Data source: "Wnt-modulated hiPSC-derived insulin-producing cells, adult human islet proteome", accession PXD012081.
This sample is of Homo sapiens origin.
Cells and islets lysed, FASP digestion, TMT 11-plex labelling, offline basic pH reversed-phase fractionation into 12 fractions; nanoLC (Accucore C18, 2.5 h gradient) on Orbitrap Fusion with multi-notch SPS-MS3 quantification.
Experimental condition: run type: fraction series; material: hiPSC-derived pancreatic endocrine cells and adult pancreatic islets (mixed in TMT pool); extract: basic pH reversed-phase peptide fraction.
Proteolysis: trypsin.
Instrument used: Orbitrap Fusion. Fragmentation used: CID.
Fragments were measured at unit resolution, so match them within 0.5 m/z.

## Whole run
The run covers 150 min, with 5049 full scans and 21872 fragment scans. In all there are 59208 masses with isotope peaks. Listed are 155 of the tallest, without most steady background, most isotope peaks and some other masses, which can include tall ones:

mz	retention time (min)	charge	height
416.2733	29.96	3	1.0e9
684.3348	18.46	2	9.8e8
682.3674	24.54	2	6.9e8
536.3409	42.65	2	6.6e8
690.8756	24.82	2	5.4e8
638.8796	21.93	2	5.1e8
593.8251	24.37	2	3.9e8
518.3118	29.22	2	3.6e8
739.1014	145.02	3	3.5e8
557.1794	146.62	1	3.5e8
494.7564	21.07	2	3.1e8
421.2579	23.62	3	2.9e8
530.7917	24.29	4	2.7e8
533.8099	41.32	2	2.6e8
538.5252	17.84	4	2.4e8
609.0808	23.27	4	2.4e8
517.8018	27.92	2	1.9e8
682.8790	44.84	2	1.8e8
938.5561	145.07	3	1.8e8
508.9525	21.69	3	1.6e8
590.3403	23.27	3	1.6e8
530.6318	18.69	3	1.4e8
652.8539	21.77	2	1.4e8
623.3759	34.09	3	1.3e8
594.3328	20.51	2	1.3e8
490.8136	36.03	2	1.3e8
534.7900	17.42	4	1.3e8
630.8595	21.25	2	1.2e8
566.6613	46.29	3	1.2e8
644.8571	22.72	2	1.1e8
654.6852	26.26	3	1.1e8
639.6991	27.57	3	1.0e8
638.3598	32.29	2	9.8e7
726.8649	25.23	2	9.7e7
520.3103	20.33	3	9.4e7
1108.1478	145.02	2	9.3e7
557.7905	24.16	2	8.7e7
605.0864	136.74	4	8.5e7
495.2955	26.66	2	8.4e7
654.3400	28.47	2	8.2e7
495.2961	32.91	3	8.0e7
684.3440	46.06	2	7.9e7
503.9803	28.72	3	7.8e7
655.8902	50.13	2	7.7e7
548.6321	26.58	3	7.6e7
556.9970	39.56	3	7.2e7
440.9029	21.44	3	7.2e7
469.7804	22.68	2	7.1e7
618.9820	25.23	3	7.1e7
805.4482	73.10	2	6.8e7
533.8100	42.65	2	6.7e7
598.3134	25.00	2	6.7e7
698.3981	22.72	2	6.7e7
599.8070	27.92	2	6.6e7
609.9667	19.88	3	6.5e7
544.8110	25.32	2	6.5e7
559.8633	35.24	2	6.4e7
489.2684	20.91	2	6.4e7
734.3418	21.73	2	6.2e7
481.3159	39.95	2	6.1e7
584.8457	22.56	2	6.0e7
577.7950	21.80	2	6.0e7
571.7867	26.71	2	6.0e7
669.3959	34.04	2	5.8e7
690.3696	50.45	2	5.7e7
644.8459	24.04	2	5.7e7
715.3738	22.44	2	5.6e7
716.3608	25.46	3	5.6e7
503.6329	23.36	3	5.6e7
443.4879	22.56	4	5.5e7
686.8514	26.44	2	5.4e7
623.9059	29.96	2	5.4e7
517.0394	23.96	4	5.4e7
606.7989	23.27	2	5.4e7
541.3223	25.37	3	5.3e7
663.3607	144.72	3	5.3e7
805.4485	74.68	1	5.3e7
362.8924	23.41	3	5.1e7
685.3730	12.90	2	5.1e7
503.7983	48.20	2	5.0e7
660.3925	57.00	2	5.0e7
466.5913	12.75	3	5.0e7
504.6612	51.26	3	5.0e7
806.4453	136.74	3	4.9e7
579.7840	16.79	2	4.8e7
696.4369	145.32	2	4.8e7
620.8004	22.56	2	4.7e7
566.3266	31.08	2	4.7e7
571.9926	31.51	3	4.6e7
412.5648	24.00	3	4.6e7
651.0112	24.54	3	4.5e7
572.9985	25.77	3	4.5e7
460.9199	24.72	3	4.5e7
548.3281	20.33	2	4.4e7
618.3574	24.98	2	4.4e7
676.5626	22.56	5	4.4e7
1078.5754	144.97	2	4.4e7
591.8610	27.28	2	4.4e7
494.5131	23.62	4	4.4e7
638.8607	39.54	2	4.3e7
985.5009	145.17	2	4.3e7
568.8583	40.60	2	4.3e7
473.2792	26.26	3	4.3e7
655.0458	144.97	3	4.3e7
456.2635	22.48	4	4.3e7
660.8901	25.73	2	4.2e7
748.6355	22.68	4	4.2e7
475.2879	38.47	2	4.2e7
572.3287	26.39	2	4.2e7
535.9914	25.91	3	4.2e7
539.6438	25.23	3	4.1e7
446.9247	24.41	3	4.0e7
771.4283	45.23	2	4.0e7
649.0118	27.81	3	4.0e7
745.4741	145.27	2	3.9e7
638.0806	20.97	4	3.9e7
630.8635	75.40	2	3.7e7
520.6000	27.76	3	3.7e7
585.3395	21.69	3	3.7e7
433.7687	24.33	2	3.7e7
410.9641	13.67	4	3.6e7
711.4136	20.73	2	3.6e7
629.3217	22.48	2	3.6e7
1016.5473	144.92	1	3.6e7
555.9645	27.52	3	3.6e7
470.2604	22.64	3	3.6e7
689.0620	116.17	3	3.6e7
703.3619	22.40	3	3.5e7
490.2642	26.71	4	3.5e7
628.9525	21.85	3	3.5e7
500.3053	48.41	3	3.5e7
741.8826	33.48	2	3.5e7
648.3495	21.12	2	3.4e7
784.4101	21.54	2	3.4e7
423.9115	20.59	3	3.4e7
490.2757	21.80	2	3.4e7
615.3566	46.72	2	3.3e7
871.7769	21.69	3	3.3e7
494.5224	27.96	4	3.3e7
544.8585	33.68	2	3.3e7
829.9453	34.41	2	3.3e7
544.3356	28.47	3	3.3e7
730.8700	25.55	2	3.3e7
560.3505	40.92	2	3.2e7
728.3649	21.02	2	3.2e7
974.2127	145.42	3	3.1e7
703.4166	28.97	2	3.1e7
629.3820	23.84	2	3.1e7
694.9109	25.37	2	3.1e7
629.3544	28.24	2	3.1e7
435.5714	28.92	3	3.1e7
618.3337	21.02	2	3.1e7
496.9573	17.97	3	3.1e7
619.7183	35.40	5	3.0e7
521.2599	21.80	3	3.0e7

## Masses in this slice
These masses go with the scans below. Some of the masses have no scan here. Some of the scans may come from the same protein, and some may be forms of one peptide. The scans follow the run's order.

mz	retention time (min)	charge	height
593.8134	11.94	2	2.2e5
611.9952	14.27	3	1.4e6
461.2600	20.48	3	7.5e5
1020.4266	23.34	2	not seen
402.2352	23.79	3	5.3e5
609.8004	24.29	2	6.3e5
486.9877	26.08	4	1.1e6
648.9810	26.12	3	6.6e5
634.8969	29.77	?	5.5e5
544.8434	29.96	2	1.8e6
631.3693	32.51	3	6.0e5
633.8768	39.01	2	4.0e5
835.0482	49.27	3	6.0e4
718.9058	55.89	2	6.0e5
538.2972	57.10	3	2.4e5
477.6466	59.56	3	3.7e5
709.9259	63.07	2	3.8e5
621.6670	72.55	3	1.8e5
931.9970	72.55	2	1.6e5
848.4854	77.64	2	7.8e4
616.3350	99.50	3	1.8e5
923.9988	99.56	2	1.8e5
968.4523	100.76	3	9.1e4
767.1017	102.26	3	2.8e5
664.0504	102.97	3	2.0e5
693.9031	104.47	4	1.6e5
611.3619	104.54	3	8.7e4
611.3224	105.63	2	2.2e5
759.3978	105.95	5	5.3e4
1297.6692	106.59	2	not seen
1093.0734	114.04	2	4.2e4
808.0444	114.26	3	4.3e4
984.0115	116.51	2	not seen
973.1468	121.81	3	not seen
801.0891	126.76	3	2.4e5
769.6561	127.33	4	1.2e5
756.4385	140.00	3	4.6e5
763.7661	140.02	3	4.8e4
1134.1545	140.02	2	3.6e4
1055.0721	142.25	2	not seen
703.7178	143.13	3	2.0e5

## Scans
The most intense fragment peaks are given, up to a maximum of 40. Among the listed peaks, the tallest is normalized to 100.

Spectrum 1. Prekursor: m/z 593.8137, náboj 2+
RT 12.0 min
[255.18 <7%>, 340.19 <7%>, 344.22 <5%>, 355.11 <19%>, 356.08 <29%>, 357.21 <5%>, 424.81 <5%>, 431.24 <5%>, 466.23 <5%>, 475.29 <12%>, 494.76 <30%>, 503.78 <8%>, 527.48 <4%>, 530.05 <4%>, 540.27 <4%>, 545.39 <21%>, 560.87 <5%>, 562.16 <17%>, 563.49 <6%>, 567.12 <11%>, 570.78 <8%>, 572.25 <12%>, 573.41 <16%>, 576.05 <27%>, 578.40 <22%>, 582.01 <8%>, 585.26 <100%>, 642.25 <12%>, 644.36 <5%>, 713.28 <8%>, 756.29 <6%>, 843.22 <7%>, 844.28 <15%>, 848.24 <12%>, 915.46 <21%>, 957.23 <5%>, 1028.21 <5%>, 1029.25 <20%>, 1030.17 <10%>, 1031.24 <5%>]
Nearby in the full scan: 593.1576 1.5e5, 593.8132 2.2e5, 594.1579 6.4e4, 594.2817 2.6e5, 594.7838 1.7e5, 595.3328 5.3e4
Likeliest peptide: (tmt)-NSNPAMAPR (firm, 99%)
Peak annotations:
mz,ion
915.46,b7+
545.39,b3+ or y5+
844.28,b6+
642.25,y6+ or b4+
713.28,b5+
843.22,y8+
255.18,y2-NH3+
756.29,y7+
344.22,b1+
431.24,b2+

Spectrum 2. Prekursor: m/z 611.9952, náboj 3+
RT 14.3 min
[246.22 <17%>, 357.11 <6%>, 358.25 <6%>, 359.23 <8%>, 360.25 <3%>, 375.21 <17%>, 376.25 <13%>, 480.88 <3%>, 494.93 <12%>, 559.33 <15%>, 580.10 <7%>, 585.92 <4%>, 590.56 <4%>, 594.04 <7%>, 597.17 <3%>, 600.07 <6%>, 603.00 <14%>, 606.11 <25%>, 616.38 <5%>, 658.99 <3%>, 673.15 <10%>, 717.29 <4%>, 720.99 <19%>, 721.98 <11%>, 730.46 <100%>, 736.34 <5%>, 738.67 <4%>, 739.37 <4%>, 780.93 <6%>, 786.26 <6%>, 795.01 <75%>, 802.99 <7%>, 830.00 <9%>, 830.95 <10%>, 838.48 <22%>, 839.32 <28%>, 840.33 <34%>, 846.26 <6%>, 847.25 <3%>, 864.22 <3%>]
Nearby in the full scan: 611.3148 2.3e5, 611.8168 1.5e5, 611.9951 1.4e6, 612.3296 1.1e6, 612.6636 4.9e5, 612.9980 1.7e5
Likeliest peptide: (tmt)-QK(tmt)GSEENLDEAR (firm, 99%)
Peak annotations:
mz,ion
730.46,b9++
795.01,b10++
606.11,p-H2O+++
375.21,y3+
246.22,y2+
559.33,b6++
494.93,b5++
673.15,b8++
359.23,y6++
846.26,y7+
357.11,y3-H2O+
616.38,b7++
717.29,y6+
847.25,y7+ M+1

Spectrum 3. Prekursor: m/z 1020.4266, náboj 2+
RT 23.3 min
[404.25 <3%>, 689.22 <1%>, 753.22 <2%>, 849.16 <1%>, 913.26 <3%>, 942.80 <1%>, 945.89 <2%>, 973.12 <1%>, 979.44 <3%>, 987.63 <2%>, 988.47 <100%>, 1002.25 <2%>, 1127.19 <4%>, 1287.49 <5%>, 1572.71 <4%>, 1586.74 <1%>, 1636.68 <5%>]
Likeliest peptide: (tmt)-C(cam)M(ox)SEC(cam)PGGYYADATGR (good, 90%)
Peak annotations:
mz,ion
1636.68,b12+
1127.19,y11+
404.25,y4+
913.26,b5+

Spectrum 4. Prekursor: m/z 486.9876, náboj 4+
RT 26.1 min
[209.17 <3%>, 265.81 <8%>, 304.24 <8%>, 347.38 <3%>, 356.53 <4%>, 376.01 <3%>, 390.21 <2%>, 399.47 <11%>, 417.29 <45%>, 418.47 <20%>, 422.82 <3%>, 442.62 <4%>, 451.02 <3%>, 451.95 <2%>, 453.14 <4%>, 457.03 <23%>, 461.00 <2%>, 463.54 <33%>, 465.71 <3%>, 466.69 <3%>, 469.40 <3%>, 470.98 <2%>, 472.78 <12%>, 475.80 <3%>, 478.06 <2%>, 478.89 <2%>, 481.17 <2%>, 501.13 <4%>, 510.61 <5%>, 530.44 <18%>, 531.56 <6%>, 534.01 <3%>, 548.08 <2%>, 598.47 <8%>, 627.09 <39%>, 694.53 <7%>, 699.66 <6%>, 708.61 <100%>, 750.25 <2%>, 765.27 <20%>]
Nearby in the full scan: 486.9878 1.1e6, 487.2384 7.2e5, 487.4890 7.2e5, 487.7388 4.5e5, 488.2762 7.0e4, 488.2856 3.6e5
Likeliest peptide: (tmt)-HLC(cam)HC(cam)EEGYILER (firm, 99%)
Peak annotations:
mz,ion
708.61,b9++
417.29,y3+
627.09,b8++
765.27,b10++
530.44,y4+
472.78,b9+++
399.47,b7+++ or y3-H2O+
304.24,y2+
598.47,b7++
531.56,y4+ M+1
534.01,b6++
376.01,y6++

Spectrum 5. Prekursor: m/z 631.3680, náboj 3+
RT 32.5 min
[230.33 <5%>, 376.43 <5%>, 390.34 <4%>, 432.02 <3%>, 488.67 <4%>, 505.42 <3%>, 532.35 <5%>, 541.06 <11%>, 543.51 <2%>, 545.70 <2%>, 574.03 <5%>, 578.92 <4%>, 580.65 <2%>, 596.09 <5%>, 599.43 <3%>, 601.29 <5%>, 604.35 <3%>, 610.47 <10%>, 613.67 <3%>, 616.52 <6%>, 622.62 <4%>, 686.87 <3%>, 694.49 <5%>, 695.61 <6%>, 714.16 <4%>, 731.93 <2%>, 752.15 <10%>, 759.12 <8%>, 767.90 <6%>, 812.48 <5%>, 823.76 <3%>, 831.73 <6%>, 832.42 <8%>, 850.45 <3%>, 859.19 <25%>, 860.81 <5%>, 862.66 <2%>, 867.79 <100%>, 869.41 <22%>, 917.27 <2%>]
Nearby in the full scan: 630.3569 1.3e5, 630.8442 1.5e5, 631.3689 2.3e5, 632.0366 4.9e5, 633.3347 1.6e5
Likeliest peptide: (tmt)-C(cam)LENGNLK(tmt)EK(tmt) (firm, 99%)
Peak annotations:
mz,ion
752.15,y9++
759.12,b9++
695.61,y8++
376.43,y1+
574.03,y6++
694.49,b8++
390.34,b1+
505.42,y2+
604.35,a3+
862.66,y3+

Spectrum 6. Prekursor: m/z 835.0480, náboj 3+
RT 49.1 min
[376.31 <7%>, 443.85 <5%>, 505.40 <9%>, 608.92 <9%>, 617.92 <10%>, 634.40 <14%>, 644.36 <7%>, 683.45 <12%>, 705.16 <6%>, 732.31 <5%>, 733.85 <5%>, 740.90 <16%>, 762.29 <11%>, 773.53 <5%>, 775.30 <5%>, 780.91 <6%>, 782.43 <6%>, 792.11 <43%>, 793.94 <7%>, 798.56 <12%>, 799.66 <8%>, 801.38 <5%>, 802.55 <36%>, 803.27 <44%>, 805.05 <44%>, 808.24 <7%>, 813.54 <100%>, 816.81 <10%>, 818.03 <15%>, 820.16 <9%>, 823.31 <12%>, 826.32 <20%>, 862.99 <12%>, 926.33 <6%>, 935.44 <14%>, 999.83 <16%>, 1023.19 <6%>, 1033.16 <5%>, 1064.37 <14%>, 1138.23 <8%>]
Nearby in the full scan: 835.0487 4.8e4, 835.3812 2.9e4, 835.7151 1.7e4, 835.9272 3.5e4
Likeliest peptide: (tmt)-NHEEFFSNMDC(cam)TQEEK(tmt) (firm, 99%)
Peak annotations:
mz,ion
740.90,b10++
999.83,b14++
634.40,y3+
935.44,b13++
1064.37,b15++
683.45,b9++ or y9-H2O++
762.29,y4+
617.92,b8++
505.40,y2+
608.92,b8-H2O++
1138.23,y7+
376.31,y1+
926.33,b13-H2O++
443.85,b5++

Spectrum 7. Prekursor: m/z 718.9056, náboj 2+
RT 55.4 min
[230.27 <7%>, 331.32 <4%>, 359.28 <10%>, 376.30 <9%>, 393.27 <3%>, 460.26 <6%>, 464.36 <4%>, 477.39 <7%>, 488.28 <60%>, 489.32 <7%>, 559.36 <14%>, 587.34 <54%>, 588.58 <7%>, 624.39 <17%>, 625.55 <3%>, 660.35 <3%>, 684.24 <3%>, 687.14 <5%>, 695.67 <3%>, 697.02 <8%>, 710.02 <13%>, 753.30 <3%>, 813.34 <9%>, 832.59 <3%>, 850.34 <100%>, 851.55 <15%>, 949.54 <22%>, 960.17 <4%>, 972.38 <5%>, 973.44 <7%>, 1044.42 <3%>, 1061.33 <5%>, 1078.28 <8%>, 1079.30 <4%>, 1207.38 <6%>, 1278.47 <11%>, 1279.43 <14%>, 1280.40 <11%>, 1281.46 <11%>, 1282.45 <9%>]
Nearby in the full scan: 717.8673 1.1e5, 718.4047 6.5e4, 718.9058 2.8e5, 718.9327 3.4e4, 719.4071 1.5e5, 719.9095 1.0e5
Likeliest peptide: (tmt)-EEVPEFTK(tmt) (firm, 99%)
Peak annotations:
mz,ion
850.34,y5+
488.28,b2+
587.34,b3+
949.54,y6+
624.39,y3+
559.36,a3+
710.02,p-H2O++
359.28,b1+ or y1-NH3+
813.34,b5+
376.30,y1+
477.39,y2+
489.32,b2+ M+1
331.32,a1+
832.59,y5-H2O+
753.30,y4+
625.55,y3+ M+1

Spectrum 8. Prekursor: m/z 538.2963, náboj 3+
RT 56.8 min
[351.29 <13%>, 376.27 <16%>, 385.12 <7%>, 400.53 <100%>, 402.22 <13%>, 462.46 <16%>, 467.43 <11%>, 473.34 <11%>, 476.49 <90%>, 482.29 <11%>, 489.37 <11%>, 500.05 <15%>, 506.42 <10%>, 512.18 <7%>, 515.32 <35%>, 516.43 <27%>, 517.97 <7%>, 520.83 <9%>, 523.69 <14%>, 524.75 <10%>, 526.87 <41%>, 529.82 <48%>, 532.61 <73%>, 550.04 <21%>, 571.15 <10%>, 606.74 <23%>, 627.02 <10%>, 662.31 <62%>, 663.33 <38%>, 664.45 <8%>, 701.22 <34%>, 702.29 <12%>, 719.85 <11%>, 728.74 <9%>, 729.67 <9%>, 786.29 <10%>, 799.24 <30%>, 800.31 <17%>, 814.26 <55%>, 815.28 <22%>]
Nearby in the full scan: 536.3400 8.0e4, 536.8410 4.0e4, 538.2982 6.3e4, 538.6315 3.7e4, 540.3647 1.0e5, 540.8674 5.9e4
Likeliest peptide: (tmt)-NGENGIHFLLNR (firm, 99%)
Peak annotations:
mz,ion
400.53,y6++
476.49,b7++
662.31,y5+
814.26,b6+
515.32,y4+
701.22,b5+
799.24,y6+
606.74,y10++ or b9++
815.28,b6+ M+1
550.04,b8++
800.31,y6+ M+1
402.22,y3+
702.29,b5+ M+1
719.85,b11++
512.18,b3-H2O+
385.12,y3-NH3+

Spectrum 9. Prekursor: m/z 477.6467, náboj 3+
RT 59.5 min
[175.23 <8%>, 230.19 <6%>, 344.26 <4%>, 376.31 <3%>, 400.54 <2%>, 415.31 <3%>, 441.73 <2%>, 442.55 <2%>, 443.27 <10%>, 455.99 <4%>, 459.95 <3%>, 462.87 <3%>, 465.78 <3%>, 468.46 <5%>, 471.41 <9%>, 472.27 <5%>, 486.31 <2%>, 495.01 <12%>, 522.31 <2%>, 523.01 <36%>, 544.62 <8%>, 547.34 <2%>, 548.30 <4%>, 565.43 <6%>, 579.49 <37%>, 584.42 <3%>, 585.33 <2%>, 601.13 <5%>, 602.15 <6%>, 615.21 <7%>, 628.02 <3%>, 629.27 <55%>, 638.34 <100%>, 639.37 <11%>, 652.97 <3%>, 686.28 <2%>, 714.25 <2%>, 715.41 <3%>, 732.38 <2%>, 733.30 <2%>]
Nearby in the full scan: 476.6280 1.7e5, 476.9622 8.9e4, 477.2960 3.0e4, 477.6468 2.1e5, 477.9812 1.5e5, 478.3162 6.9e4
Likeliest peptide: (tmt)-NVPFK(tmt)IVR (good, 95%)
Peak annotations:
mz,ion
629.27,b7++
579.49,b6++
523.01,b5++
495.01,y6++
443.27,b2+
175.23,y1+
544.62,y7++
415.31,a2+

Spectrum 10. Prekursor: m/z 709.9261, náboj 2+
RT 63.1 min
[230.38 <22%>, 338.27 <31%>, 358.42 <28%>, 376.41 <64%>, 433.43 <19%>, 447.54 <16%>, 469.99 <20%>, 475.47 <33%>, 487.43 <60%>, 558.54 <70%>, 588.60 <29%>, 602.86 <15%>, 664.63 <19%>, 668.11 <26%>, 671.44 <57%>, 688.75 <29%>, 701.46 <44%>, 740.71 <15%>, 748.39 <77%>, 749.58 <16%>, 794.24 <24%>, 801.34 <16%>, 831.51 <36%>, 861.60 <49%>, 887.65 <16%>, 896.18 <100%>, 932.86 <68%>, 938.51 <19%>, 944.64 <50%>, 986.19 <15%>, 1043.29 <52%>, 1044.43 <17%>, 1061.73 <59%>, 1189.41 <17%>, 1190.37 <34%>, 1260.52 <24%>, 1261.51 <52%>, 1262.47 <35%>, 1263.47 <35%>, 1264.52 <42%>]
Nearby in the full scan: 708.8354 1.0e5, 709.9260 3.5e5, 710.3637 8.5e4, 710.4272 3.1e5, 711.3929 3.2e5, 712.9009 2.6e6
Likeliest peptide: (tmt)-QEAIC(cam)LVK(tmt) (firm, 99%)
Peak annotations:
mz,ion
748.39,y4+
558.54,b3+
932.86,y6+
376.41,y1+
487.43,b2+
1061.73,y7+
671.44,b4+
944.64,b6+
861.60,y5+
831.51,b5+
475.47,y2+
588.60,y3+
358.42,b1+
749.58,y4+ M+1

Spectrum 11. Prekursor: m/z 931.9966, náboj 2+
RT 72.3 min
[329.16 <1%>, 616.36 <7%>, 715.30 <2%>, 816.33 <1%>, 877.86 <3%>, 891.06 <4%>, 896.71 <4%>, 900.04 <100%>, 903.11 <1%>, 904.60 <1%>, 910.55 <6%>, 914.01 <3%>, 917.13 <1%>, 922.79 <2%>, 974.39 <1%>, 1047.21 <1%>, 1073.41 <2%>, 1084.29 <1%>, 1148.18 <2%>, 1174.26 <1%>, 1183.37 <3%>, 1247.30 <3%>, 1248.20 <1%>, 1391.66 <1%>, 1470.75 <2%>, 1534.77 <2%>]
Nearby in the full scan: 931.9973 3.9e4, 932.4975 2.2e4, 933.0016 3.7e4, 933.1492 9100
Likeliest peptide: (tmt)-VTADVTSAVM(ox)GNPVTR (good, 90%)
Peak annotations:
mz,ion
616.36,b4+
1247.30,y12+
1470.75,b13-H2O+
1073.41,b9+
715.30,b5+
816.33,b6+
1391.66,b12+
1248.20,y12+ M+1
974.39,b8+

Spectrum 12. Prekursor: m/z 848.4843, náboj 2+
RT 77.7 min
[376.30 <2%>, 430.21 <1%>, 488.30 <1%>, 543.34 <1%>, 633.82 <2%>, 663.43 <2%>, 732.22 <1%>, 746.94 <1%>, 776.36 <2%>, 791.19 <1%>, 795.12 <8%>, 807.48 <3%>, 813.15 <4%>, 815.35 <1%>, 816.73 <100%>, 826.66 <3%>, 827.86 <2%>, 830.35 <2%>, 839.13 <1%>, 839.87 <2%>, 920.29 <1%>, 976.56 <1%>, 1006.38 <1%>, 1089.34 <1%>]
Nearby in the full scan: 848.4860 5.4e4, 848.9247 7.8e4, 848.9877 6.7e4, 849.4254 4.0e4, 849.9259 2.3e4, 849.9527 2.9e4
Likeliest peptide: (tmt)-EALM(ox)TELSTVK(tmt) (good, 90%)
Peak annotations:
mz,ion
376.30,y1+

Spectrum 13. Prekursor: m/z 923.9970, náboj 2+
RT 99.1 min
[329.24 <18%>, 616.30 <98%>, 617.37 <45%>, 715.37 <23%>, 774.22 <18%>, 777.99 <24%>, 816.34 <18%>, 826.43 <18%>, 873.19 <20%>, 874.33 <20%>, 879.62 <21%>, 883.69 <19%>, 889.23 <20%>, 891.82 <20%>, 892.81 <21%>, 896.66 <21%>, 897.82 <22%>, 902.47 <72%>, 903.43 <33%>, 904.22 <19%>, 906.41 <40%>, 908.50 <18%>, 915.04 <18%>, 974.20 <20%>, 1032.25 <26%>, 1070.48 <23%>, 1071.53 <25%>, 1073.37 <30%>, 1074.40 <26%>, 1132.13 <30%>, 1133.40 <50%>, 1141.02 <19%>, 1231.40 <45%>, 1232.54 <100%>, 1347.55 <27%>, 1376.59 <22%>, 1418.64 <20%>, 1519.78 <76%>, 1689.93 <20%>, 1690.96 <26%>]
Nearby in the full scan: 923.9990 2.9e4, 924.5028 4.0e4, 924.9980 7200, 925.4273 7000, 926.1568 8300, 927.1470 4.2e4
Compared with scan 11, the neutral mass is about 16.00 Da lighter. Recurring here: that scan's b4+, b5+, b6+, b8+ and b9+. Moved by the same mass: scan 11's y12+ to 1231.40.
Likeliest peptide: (tmt)-VTADVTSAVMGNPVTR (good, 90%)
Peak annotations:
mz,ion
616.30,b4+
1231.40,y12+
617.37,b4+ M+1
1132.13,y11+
1073.37,b9+
1347.55,a12+
715.37,b5+
873.19,y8+
974.20,b8+
329.24,b1+
816.34,b6+
915.04,p-H2O++
774.22,y7+

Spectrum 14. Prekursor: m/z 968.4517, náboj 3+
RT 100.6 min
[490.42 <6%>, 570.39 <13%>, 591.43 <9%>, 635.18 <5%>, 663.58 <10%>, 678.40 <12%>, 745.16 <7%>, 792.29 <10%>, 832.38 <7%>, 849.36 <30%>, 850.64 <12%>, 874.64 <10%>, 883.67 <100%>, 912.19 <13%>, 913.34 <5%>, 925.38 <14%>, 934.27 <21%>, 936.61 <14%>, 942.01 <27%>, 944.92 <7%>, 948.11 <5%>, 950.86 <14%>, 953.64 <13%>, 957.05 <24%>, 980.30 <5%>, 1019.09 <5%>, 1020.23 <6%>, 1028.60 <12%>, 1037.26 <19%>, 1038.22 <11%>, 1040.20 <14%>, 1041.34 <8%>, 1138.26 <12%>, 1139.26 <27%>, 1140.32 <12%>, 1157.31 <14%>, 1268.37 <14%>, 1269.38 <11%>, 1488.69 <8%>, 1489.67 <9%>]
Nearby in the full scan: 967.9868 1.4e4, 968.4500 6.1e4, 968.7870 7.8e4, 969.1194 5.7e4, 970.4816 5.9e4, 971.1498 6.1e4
Likeliest peptide: (tmt)-FM(ox)C(cam)EVQVEGYNYTGMGNSTNK(tmt) (firm, 99%)
Peak annotations:
mz,ion
883.67,b12++
849.36,y6+
1139.26,b7+
934.27,b13++
1037.26,y8+
1040.20,b6+
1157.31,b18++
1268.37,b8+
912.19,b5+
1138.26,y9+
1140.32,b7+ M+1
678.40,y4+
1269.38,b8+ M+1
1038.22,y8+ M+1
792.29,y5+
1489.67,b10+ M+1
1041.34,b6+ M+1
1488.69,b10+
745.16,b10++
832.38,y6-NH3+
1020.23,y8-NH3+
913.34,b5+ M+1
980.30,y7+

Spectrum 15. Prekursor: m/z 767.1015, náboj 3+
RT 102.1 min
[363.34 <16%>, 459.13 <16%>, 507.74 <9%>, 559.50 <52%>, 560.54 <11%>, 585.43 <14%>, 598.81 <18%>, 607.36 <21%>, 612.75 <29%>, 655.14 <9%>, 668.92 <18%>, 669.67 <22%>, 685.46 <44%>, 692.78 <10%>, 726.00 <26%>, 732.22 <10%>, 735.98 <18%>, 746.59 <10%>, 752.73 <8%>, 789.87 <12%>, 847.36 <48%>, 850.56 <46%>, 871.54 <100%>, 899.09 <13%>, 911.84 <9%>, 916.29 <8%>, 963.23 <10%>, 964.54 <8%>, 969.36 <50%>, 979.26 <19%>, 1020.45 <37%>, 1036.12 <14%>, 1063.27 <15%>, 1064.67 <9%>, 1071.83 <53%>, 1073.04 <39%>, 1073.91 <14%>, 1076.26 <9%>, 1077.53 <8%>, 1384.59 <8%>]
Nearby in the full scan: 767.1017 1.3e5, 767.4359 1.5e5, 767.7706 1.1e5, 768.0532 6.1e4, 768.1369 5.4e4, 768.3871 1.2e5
Likeliest peptide: (tmt)-LTDK(tmt)PPLLIQDEDSTR (firm, 99%)
Peak annotations:
mz,ion
559.50,b3+
969.36,b13++
847.36,b11++
850.56,y7+
612.75,b7++
607.36,y5+
979.26,y15++
668.92,b8++
459.13,b4++
363.34,y3+
1063.27,b15++
789.87,b10++
560.54,b3+ M+1
692.78,y12++
911.84,b12++
507.74,b5++

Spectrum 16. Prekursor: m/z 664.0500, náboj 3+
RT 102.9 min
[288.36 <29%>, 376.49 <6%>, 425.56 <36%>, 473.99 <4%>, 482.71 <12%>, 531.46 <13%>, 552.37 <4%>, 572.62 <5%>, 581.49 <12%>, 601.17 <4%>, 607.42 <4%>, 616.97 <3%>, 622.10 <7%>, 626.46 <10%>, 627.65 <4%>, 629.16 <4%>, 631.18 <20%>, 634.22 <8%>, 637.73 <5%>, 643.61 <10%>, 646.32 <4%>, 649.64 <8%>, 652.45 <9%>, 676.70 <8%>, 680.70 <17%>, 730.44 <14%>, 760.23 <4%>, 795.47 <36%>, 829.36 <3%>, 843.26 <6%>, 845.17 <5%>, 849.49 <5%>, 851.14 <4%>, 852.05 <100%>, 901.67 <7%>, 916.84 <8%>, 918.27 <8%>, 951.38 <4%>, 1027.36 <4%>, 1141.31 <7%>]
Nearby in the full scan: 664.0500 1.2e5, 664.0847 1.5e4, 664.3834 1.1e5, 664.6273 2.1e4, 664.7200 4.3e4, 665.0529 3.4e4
Likeliest peptide: (tmt)-FK(tmt)DNPTVVVEDLR (firm, 99%)
Peak annotations:
mz,ion
852.05,b11++
425.56,b3++
288.36,y2+
631.18,y5+ or b7++
680.70,b8++
730.44,y6+
482.71,b4++
581.49,b6++
849.49,b3+
1027.36,y9+
829.36,y7+

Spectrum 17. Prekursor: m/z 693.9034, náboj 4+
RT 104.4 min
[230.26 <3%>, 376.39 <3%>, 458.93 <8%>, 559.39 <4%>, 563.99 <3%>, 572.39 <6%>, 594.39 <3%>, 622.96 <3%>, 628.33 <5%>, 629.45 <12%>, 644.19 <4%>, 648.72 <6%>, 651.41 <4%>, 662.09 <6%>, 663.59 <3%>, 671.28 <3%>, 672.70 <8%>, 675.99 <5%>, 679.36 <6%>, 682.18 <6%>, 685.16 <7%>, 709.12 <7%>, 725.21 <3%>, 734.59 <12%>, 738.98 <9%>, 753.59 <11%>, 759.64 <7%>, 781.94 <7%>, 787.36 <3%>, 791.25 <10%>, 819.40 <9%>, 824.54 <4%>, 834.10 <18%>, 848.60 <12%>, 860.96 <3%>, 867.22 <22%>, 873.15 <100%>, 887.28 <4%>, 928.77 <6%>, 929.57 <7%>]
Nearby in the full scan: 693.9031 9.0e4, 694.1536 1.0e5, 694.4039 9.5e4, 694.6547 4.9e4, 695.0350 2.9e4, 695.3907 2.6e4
Likeliest peptide: (tmt)-SLEK(tmt)PLEC(cam)IK(tmt)GEEGIQVR (firm, 99%)
Peak annotations:
mz,ion
867.22,b17+++
834.10,b16+++
734.59,b13+++
629.45,b10+++
753.59,b14+++
791.25,b15+++
738.98,y15+++
458.93,b4++
759.64,y11++
679.36,y10++
572.39,y5+
559.39,b3+
622.96,y9++
563.99,b6++

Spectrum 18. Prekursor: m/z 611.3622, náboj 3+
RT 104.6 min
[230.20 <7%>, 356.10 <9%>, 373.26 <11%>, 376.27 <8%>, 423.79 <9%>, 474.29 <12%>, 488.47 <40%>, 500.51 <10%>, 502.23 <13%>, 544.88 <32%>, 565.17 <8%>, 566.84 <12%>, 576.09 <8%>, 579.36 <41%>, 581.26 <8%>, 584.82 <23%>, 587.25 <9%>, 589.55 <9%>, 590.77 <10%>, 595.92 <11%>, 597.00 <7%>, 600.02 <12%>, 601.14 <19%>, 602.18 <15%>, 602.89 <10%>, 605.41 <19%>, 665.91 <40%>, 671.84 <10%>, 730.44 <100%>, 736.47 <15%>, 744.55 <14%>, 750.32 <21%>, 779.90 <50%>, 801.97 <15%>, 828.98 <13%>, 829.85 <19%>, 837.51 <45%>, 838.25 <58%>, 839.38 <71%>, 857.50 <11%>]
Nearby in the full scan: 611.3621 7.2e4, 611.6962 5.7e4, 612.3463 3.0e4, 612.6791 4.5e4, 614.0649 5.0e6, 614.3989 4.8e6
Likeliest peptide: (tmt)-MK(tmt)QEILEEVVR (firm, 99%)
Peak annotations:
mz,ion
730.44,b8++
779.90,b9++
488.47,b4++
665.91,b7++
544.88,b5++
605.41,p-H2O+++
829.85,b10++
736.47,y10++
744.55,y6+
502.23,y4+
373.26,y3+
857.50,y7+
423.79,b3++

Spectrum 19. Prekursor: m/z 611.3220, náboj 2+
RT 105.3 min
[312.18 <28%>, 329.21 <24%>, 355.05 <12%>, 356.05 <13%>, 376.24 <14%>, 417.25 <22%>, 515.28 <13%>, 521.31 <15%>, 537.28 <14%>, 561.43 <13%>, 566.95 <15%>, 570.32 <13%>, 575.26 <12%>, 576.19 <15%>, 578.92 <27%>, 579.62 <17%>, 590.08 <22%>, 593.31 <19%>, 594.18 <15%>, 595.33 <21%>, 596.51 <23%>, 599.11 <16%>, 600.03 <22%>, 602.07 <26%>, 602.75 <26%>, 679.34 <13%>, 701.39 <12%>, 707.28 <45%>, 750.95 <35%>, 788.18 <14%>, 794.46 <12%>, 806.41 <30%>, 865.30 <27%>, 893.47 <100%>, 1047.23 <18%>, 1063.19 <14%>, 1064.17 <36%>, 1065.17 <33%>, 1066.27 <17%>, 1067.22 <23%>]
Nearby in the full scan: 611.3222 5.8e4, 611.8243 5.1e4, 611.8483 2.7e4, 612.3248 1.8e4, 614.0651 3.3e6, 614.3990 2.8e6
Likeliest peptide: (tmt)-GFSWWPGR (firm, 99%)
Peak annotations:
mz,ion
893.47,b5+
707.28,b4+
312.18,y3-NH3+
329.21,y3+
521.31,b3+
679.34,a4+
515.28,y4+
701.39,y5+

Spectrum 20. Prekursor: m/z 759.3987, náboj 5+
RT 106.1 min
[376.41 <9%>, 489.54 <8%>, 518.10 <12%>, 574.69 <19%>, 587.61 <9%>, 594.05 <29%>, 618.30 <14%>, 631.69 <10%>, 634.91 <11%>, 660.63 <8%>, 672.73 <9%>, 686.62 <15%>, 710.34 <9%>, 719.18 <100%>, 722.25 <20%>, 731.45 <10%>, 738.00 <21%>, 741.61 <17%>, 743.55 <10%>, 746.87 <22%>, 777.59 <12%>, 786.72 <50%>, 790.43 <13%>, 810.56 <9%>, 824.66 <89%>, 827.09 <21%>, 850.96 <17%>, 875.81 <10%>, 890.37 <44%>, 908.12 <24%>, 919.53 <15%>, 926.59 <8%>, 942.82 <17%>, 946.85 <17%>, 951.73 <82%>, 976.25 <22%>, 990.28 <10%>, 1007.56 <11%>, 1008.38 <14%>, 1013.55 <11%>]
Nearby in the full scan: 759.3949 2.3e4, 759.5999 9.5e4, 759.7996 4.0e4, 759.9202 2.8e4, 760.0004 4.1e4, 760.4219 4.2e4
Likeliest peptide: (tmt)-K(tmt)PGPPVLSSDPNMLSNEEAGHHFEQM(ox)LK(tmt) (firm, 98%)
Peak annotations:
mz,ion
719.18,b10++
824.66,b12++
951.73,y14++
786.72,y18+++ or y11++
890.37,b13++
908.12,y13++
574.69,b7++
850.96,y12++
946.85,b14++
741.61,b3+
686.62,y9++
618.30,y3-H2O+ or b8++
1008.38,y15++
518.10,b6++
634.91,y14+++
990.28,b15++
587.61,b1+
376.41,y1+
489.54,y2+

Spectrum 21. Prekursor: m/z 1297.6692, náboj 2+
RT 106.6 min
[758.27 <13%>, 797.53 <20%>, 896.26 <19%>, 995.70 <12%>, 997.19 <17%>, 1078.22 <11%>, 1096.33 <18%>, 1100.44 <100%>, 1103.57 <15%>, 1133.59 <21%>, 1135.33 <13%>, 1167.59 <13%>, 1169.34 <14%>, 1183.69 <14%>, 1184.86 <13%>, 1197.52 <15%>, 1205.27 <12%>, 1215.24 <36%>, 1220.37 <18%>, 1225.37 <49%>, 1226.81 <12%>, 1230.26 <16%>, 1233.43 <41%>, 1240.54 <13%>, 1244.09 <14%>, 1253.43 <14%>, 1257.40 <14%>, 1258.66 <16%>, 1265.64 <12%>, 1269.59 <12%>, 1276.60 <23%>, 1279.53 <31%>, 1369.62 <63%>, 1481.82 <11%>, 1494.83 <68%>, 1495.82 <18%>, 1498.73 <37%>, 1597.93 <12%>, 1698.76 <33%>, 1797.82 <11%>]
Likeliest peptide: (tmt)-VPEIEVTVEGPN(deam)NNNPQTSAVR (good, 85%)
Peak annotations:
mz,ion
1100.44,y10+
1494.83,b12+
1369.62,y13+
1225.37,b9+
1498.73,y14+
1215.24,y11+
1698.76,y16+
1133.59,y21++
797.53,b5+
896.26,b6+
1495.82,b12+ M+1
1096.33,b8+
1197.52,a9+ or y11-H2O+
758.27,y7+
1797.82,y17+

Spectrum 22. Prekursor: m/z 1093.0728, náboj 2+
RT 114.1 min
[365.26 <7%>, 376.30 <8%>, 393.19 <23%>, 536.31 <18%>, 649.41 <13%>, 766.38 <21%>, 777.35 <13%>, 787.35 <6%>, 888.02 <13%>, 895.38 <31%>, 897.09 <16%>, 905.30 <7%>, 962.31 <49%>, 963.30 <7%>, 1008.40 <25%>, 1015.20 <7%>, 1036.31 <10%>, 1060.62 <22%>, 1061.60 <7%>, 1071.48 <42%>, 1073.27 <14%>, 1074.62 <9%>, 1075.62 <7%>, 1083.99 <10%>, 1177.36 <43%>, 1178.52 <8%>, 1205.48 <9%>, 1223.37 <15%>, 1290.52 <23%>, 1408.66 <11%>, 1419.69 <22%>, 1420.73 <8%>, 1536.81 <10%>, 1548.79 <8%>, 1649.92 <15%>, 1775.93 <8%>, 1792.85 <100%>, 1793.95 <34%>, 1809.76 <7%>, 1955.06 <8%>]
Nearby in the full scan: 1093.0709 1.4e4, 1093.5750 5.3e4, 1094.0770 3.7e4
Likeliest peptide: (tmt)-YPFEELSQGQQLC(cam)K(tmt) (firm, 99%)
Peak annotations:
mz,ion
1792.85,y13+
962.31,y6+
1177.36,y8+
1793.95,y13+ M+1
895.38,b5+
1008.40,b6+
393.19,b1+
1290.52,y9+
1419.69,y10+
766.38,b4+
536.31,y2+
897.09,y13++
1223.37,b8+
1649.92,b12+
649.41,y3+
777.35,y4+
888.02,y13-H2O++
1408.66,b10+
1536.81,b11+
1083.99,p-H2O++
1205.48,b8-H2O+
1775.93,y13-NH3+
376.30,y1+
1178.52,y8+ M+1
1548.79,y11+
1420.73,y10+ M+1
905.30,y5+
365.26,a1+
963.30,y6+ M+1
1809.76,b13+

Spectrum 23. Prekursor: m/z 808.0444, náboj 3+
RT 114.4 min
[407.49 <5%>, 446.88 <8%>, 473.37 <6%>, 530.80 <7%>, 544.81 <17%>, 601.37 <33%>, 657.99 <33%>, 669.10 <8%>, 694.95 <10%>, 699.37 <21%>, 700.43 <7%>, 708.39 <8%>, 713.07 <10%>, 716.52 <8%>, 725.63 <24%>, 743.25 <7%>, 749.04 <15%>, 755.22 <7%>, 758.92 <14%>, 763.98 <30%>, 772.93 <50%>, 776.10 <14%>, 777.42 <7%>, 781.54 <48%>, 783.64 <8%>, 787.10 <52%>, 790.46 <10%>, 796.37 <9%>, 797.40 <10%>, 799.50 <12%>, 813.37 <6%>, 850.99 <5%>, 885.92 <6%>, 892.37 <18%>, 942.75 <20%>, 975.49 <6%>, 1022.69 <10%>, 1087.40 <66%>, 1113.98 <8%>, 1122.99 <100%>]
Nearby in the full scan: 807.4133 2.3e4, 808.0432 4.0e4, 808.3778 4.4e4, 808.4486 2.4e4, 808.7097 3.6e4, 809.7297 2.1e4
Likeliest peptide: unidentified

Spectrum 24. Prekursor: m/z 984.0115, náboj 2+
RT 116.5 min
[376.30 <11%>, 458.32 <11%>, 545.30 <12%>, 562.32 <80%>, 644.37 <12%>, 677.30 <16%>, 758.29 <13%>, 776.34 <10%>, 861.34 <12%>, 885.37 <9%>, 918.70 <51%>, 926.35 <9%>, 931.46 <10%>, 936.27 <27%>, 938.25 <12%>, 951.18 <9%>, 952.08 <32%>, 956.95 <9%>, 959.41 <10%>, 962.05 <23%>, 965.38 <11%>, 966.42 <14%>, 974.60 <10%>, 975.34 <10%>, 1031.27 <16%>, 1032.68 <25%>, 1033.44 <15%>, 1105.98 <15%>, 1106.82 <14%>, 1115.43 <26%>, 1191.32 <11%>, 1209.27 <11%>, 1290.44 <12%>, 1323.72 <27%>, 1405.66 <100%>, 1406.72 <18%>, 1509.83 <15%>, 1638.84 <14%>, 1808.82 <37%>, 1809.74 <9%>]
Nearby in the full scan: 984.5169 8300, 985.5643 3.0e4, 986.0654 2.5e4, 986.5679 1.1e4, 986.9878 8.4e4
Likeliest peptide: (tmt)-VESVNC(cam)IC(cam)VDWK(tmt) (firm, 99%)
Peak annotations:
mz,ion
1405.66,b10+
562.32,y2+
918.70,b6+
936.27,y5+
1323.72,y8+
1406.72,b10+ M+1
677.30,y3+
1509.83,y10+
1638.84,y11+
758.29,b5+
644.37,b4+
545.30,b3+
1290.44,b9+
458.32,b2+
376.30,y1+
975.34,p-H2O++
776.34,y4+

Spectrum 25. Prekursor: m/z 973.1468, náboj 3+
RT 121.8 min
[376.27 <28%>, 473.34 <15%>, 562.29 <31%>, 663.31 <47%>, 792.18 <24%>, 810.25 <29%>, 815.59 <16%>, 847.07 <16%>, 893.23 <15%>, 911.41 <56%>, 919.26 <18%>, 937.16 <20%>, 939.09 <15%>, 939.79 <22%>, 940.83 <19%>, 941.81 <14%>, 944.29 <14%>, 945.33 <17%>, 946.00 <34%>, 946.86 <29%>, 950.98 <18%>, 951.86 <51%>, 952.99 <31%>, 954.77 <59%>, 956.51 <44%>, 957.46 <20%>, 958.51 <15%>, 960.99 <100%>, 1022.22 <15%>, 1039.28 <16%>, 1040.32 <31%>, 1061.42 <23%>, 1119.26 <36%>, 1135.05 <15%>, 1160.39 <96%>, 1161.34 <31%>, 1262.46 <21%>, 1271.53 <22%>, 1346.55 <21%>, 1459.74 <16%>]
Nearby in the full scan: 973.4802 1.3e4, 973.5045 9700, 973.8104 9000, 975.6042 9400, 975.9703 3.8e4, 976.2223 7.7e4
Likeliest peptide: (tmt)-VIQNEFTVGEEC(cam)ELETM(ox)TGEK(tmt) (firm, 99%)
Peak annotations:
mz,ion
1160.39,b8+
911.41,y6+
663.31,y4+
1119.26,b17-H2O++
1040.32,y7+
1161.34,b8+ M+1
562.29,y3+
810.25,y5+
376.27,y1+
792.18,y5-H2O+
1061.42,b7+
1271.53,b20++
939.79,b14++
1346.55,b10+
1262.46,b20-H2O++
893.23,y6-H2O+

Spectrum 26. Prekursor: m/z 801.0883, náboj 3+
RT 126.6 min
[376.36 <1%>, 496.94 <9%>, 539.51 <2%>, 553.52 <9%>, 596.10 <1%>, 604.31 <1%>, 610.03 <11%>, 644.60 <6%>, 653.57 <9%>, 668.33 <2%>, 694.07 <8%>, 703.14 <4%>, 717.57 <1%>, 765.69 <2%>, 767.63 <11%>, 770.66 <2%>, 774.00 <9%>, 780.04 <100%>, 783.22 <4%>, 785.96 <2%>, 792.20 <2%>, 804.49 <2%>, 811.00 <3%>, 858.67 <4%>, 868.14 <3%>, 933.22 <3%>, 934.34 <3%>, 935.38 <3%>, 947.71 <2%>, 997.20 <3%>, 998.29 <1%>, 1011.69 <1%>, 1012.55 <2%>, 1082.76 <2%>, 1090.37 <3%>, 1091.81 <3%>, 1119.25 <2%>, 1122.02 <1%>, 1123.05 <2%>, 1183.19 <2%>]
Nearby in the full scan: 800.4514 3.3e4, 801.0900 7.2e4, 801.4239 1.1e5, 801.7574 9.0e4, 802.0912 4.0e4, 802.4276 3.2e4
Likeliest peptide: (tmt)-EK(tmt)FEILSVESLC(cam)EGM(ox)R (firm, 99%)
Peak annotations:
mz,ion
610.03,b6++
767.63,b9++
653.57,b7++
553.52,b5++
496.94,b4++
997.20,y8+
868.14,y7+
811.00,b10++
1183.19,y10+
998.29,y8+ M+1

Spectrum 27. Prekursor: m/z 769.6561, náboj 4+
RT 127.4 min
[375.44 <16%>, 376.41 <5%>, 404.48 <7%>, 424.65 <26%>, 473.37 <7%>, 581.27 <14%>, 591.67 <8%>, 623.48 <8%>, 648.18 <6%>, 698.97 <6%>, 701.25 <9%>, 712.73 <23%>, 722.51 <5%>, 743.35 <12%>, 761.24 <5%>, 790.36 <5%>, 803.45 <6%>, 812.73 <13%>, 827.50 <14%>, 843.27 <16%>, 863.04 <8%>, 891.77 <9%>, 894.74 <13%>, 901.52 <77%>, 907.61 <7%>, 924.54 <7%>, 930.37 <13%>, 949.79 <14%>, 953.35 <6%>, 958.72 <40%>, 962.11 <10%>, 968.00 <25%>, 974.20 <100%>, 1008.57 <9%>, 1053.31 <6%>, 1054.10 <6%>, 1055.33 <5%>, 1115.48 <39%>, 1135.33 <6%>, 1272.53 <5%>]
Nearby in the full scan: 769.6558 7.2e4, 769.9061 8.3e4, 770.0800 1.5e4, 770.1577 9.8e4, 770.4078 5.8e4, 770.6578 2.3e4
Likeliest peptide: (tmt)-FC(cam)NRYPNIELSYEVVDK(tmt)DSIR (firm, 99%)
Peak annotations:
mz,ion
901.52,b18+++
958.72,b13++
1115.48,b16++
424.65,y5++
968.00,b20+++
712.73,b9++
375.44,y3+
581.27,y8++
812.73,b11++
930.37,b19+++
891.77,y13++
591.67,b7++
623.48,a3+
404.48,b4++
953.35,b5-NH3+
648.18,b8++
1135.33,y17++
376.41,y3+ M+1
790.36,b4-NH3+

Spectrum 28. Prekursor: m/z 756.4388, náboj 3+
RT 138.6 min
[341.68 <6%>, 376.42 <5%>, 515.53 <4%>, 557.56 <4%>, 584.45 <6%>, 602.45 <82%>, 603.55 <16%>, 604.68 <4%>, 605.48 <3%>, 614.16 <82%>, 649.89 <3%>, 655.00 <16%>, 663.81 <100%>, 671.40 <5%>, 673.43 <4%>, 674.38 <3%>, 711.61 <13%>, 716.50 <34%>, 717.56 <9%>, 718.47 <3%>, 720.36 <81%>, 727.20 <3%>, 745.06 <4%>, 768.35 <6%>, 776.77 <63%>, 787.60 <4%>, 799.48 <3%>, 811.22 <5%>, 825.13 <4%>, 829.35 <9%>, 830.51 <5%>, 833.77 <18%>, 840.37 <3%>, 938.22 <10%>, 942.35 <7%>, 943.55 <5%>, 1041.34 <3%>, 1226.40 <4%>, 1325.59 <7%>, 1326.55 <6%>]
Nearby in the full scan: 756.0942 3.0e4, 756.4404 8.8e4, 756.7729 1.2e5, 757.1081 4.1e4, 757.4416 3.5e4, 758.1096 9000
Likeliest peptide: (tmt)-TLASAGGPDNLVLLNPEK(tmt) (firm, 99%)
Peak annotations:
mz,ion
663.81,b12++
614.16,b11++
602.45,y3+ or b4+
720.36,b13++
776.77,b14++
716.50,y4+
833.77,y14++ or b15++
829.35,y5+
717.56,y4+ M+1
1325.59,b12+
1326.55,b12+ M+1
376.42,y1+
830.51,y5+ M+1
673.43,b5+
557.56,b10++
787.60,b7+
515.53,b3+

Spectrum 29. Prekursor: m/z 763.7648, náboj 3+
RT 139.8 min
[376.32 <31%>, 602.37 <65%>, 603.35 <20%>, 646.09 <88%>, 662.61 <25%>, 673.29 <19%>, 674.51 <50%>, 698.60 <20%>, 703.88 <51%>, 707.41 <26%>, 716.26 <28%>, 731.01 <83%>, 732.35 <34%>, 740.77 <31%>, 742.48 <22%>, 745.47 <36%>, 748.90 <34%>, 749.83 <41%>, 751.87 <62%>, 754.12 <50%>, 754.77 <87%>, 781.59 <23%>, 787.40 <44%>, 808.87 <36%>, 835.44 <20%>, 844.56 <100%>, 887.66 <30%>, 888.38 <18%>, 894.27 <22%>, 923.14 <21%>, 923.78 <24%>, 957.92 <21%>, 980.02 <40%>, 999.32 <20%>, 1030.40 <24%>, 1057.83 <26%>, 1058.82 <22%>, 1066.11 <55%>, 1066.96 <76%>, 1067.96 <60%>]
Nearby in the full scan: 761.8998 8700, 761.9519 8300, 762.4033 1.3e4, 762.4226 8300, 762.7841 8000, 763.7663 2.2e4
Likeliest peptide: no confident match

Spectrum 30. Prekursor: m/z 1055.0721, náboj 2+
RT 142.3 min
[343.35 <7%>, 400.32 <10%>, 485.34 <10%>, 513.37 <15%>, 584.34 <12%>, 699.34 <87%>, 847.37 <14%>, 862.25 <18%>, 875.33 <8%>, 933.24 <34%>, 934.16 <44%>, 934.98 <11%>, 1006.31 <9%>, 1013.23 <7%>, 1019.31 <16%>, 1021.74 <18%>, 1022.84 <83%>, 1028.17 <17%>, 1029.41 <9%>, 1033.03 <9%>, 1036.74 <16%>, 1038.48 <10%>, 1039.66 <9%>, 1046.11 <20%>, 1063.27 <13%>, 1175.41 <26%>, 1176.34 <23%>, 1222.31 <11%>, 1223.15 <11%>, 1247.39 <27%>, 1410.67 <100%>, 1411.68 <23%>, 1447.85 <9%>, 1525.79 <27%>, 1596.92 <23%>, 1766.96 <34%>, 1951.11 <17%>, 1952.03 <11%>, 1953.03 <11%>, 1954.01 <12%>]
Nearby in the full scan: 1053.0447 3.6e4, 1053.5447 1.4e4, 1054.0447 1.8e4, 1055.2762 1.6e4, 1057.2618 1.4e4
Likeliest peptide: (tmt)-IGLADYALESGGASVISTR (firm, 99%)
Peak annotations:
mz,ion
1410.67,y14+
699.34,b5+
934.16,y10+
1766.96,y18+
933.24,b7+
1525.79,y15+
1247.39,y13+
1175.41,b9+
1596.92,y16+
1411.68,y14+ M+1
1046.11,p-H2O++
862.25,b6+
513.37,b3+
847.37,y9+
1063.27,y11+
584.34,b4+
934.98,y10+ M+1
400.32,b2+
485.34,a3+
1447.85,b13+
343.35,b1+

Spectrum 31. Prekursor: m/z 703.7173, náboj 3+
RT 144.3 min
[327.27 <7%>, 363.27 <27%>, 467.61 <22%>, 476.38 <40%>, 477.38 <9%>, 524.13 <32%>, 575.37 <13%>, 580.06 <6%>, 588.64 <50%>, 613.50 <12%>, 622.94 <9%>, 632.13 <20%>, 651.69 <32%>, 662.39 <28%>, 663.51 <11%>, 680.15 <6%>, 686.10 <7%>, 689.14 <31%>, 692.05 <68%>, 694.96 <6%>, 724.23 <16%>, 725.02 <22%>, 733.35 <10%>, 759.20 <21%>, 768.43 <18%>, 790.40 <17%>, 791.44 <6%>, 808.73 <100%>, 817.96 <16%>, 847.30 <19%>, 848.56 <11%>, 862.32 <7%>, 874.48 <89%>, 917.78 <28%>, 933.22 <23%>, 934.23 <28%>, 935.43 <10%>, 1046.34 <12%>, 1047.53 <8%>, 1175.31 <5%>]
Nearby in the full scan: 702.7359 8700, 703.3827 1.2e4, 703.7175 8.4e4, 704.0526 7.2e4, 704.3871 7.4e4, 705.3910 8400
Same neutral mass as scan 30, in a different charge state, but 2 min later. Recurring here: that scan's b6+, y9+ and y10+.
Likeliest peptide: (tmt)-IGLADYALESGGASVISTR (firm, 99%)
Peak annotations:
mz,ion
808.73,b15-H2O++
588.64,y12++ or b9++
476.38,y4+
651.69,b11-H2O++
689.14,b12++
662.39,y6+
917.78,b17++
934.23,y10+
363.27,y3+
467.61,y10++
632.13,b10++
847.30,y9+
790.40,y8+
724.23,b13++
575.37,y5+
1046.34,b8+ or y11-NH3+
663.51,y6+ M+1
733.35,y7+
477.38,y4+ M+1
622.94,b10-H2O++
862.32,b6+
791.44,y8+ M+1

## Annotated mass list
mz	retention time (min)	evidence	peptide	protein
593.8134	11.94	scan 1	(tmt)-NSNPAMAPR	SST
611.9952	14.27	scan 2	(tmt)-QK(tmt)GSEENLDEAR	ADD1
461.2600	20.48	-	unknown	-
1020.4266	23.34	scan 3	(tmt)-C(cam)M(ox)SEC(cam)PGGYYADATGR	FRAS1
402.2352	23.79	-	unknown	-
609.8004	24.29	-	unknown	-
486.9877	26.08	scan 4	(tmt)-HLC(cam)HC(cam)EEGYILER	LRP2
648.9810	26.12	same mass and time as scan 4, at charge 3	(tmt)-HLC(cam)HC(cam)EEGYILER	LRP2
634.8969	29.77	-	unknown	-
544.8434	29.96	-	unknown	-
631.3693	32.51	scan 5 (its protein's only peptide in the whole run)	(tmt)-C(cam)LENGNLK(tmt)EK(tmt)	DHRS7 (rests on one peptide)
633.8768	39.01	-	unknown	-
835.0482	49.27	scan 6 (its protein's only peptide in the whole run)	(tmt)-NHEEFFSNMDC(cam)TQEEK(tmt)	ZDBF2 (rests on one peptide)
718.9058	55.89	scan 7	(tmt)-EEVPEFTK(tmt)	POR
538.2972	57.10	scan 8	(tmt)-NGENGIHFLLNR	GRSF1
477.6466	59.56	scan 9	(tmt)-NVPFK(tmt)IVR	HSPA9
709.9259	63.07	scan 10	(tmt)-QEAIC(cam)LVK(tmt)	SHROOM2
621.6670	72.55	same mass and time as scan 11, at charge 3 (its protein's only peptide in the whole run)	(tmt)-VTADVTSAVM(ox)GNPVTR	SCYL2 (rests on one peptide)
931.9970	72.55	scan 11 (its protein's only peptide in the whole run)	(tmt)-VTADVTSAVM(ox)GNPVTR	SCYL2 (rests on one peptide)
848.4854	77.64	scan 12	(tmt)-EALM(ox)TELSTVK(tmt)	EEA1
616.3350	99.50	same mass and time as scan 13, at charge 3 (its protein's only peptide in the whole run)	(tmt)-VTADVTSAVMGNPVTR	SCYL2 (rests on one peptide)
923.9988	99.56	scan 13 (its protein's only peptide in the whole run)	(tmt)-VTADVTSAVMGNPVTR	SCYL2 (rests on one peptide)
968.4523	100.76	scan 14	(tmt)-FM(ox)C(cam)EVQVEGYNYTGMGNSTNK(tmt)	DHX9
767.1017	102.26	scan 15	(tmt)-LTDK(tmt)PPLLIQDEDSTR	SHROOM2
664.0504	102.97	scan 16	(tmt)-FK(tmt)DNPTVVVEDLR	ACAP2
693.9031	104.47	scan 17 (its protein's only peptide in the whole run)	(tmt)-SLEK(tmt)PLEC(cam)IK(tmt)GEEGIQVR	THSD7A (rests on one peptide)
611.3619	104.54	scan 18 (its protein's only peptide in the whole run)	(tmt)-MK(tmt)QEILEEVVR	EVL (rests on one peptide)
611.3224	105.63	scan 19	(tmt)-GFSWWPGR	DNMT3A
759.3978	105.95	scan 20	(tmt)-K(tmt)PGPPVLSSDPNMLSNEEAGHHFEQM(ox)LK(tmt)	NUP155
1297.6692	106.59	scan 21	(tmt)-VPEIEVTVEGPN(deam)NNNPQTSAVR	GTF2I
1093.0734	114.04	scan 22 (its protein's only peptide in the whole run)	(tmt)-YPFEELSQGQQLC(cam)K(tmt)	FAM76B (rests on one peptide)
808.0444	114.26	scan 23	unknown	-
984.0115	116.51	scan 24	(tmt)-VESVNC(cam)IC(cam)VDWK(tmt)	PNLIP
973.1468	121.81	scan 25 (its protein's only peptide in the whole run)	(tmt)-VIQNEFTVGEEC(cam)ELETM(ox)TGEK(tmt)	FABP1 (or a close relative) (rests on one peptide)
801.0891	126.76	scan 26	(tmt)-EK(tmt)FEILSVESLC(cam)EGM(ox)R	PDCD11
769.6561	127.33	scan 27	(tmt)-FC(cam)NRYPNIELSYEVVDK(tmt)DSIR	SNRNP200
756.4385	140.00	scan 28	(tmt)-TLASAGGPDNLVLLNPEK(tmt)	ADD1
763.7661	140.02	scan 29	unknown	-
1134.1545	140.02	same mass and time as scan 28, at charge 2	(tmt)-TLASAGGPDNLVLLNPEK(tmt)	ADD1
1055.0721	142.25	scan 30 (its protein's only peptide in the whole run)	(tmt)-IGLADYALESGGASVISTR	SUN2 (rests on one peptide)
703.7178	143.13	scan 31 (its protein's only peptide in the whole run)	(tmt)-IGLADYALESGGASVISTR	SUN2 (rests on one peptide)

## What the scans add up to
- Scans 2 and 28: 2 peptides of Alpha-adducin (ADD1, P35611). These scans cover residues 331-348 and 583-594 of its 737 residues.
- Scans 10 and 15: 2 peptides of Protein Shroom2 (SHROOM2, Q13796). These scans cover residues 87-94 and 1181-1196 of its 1616 residues.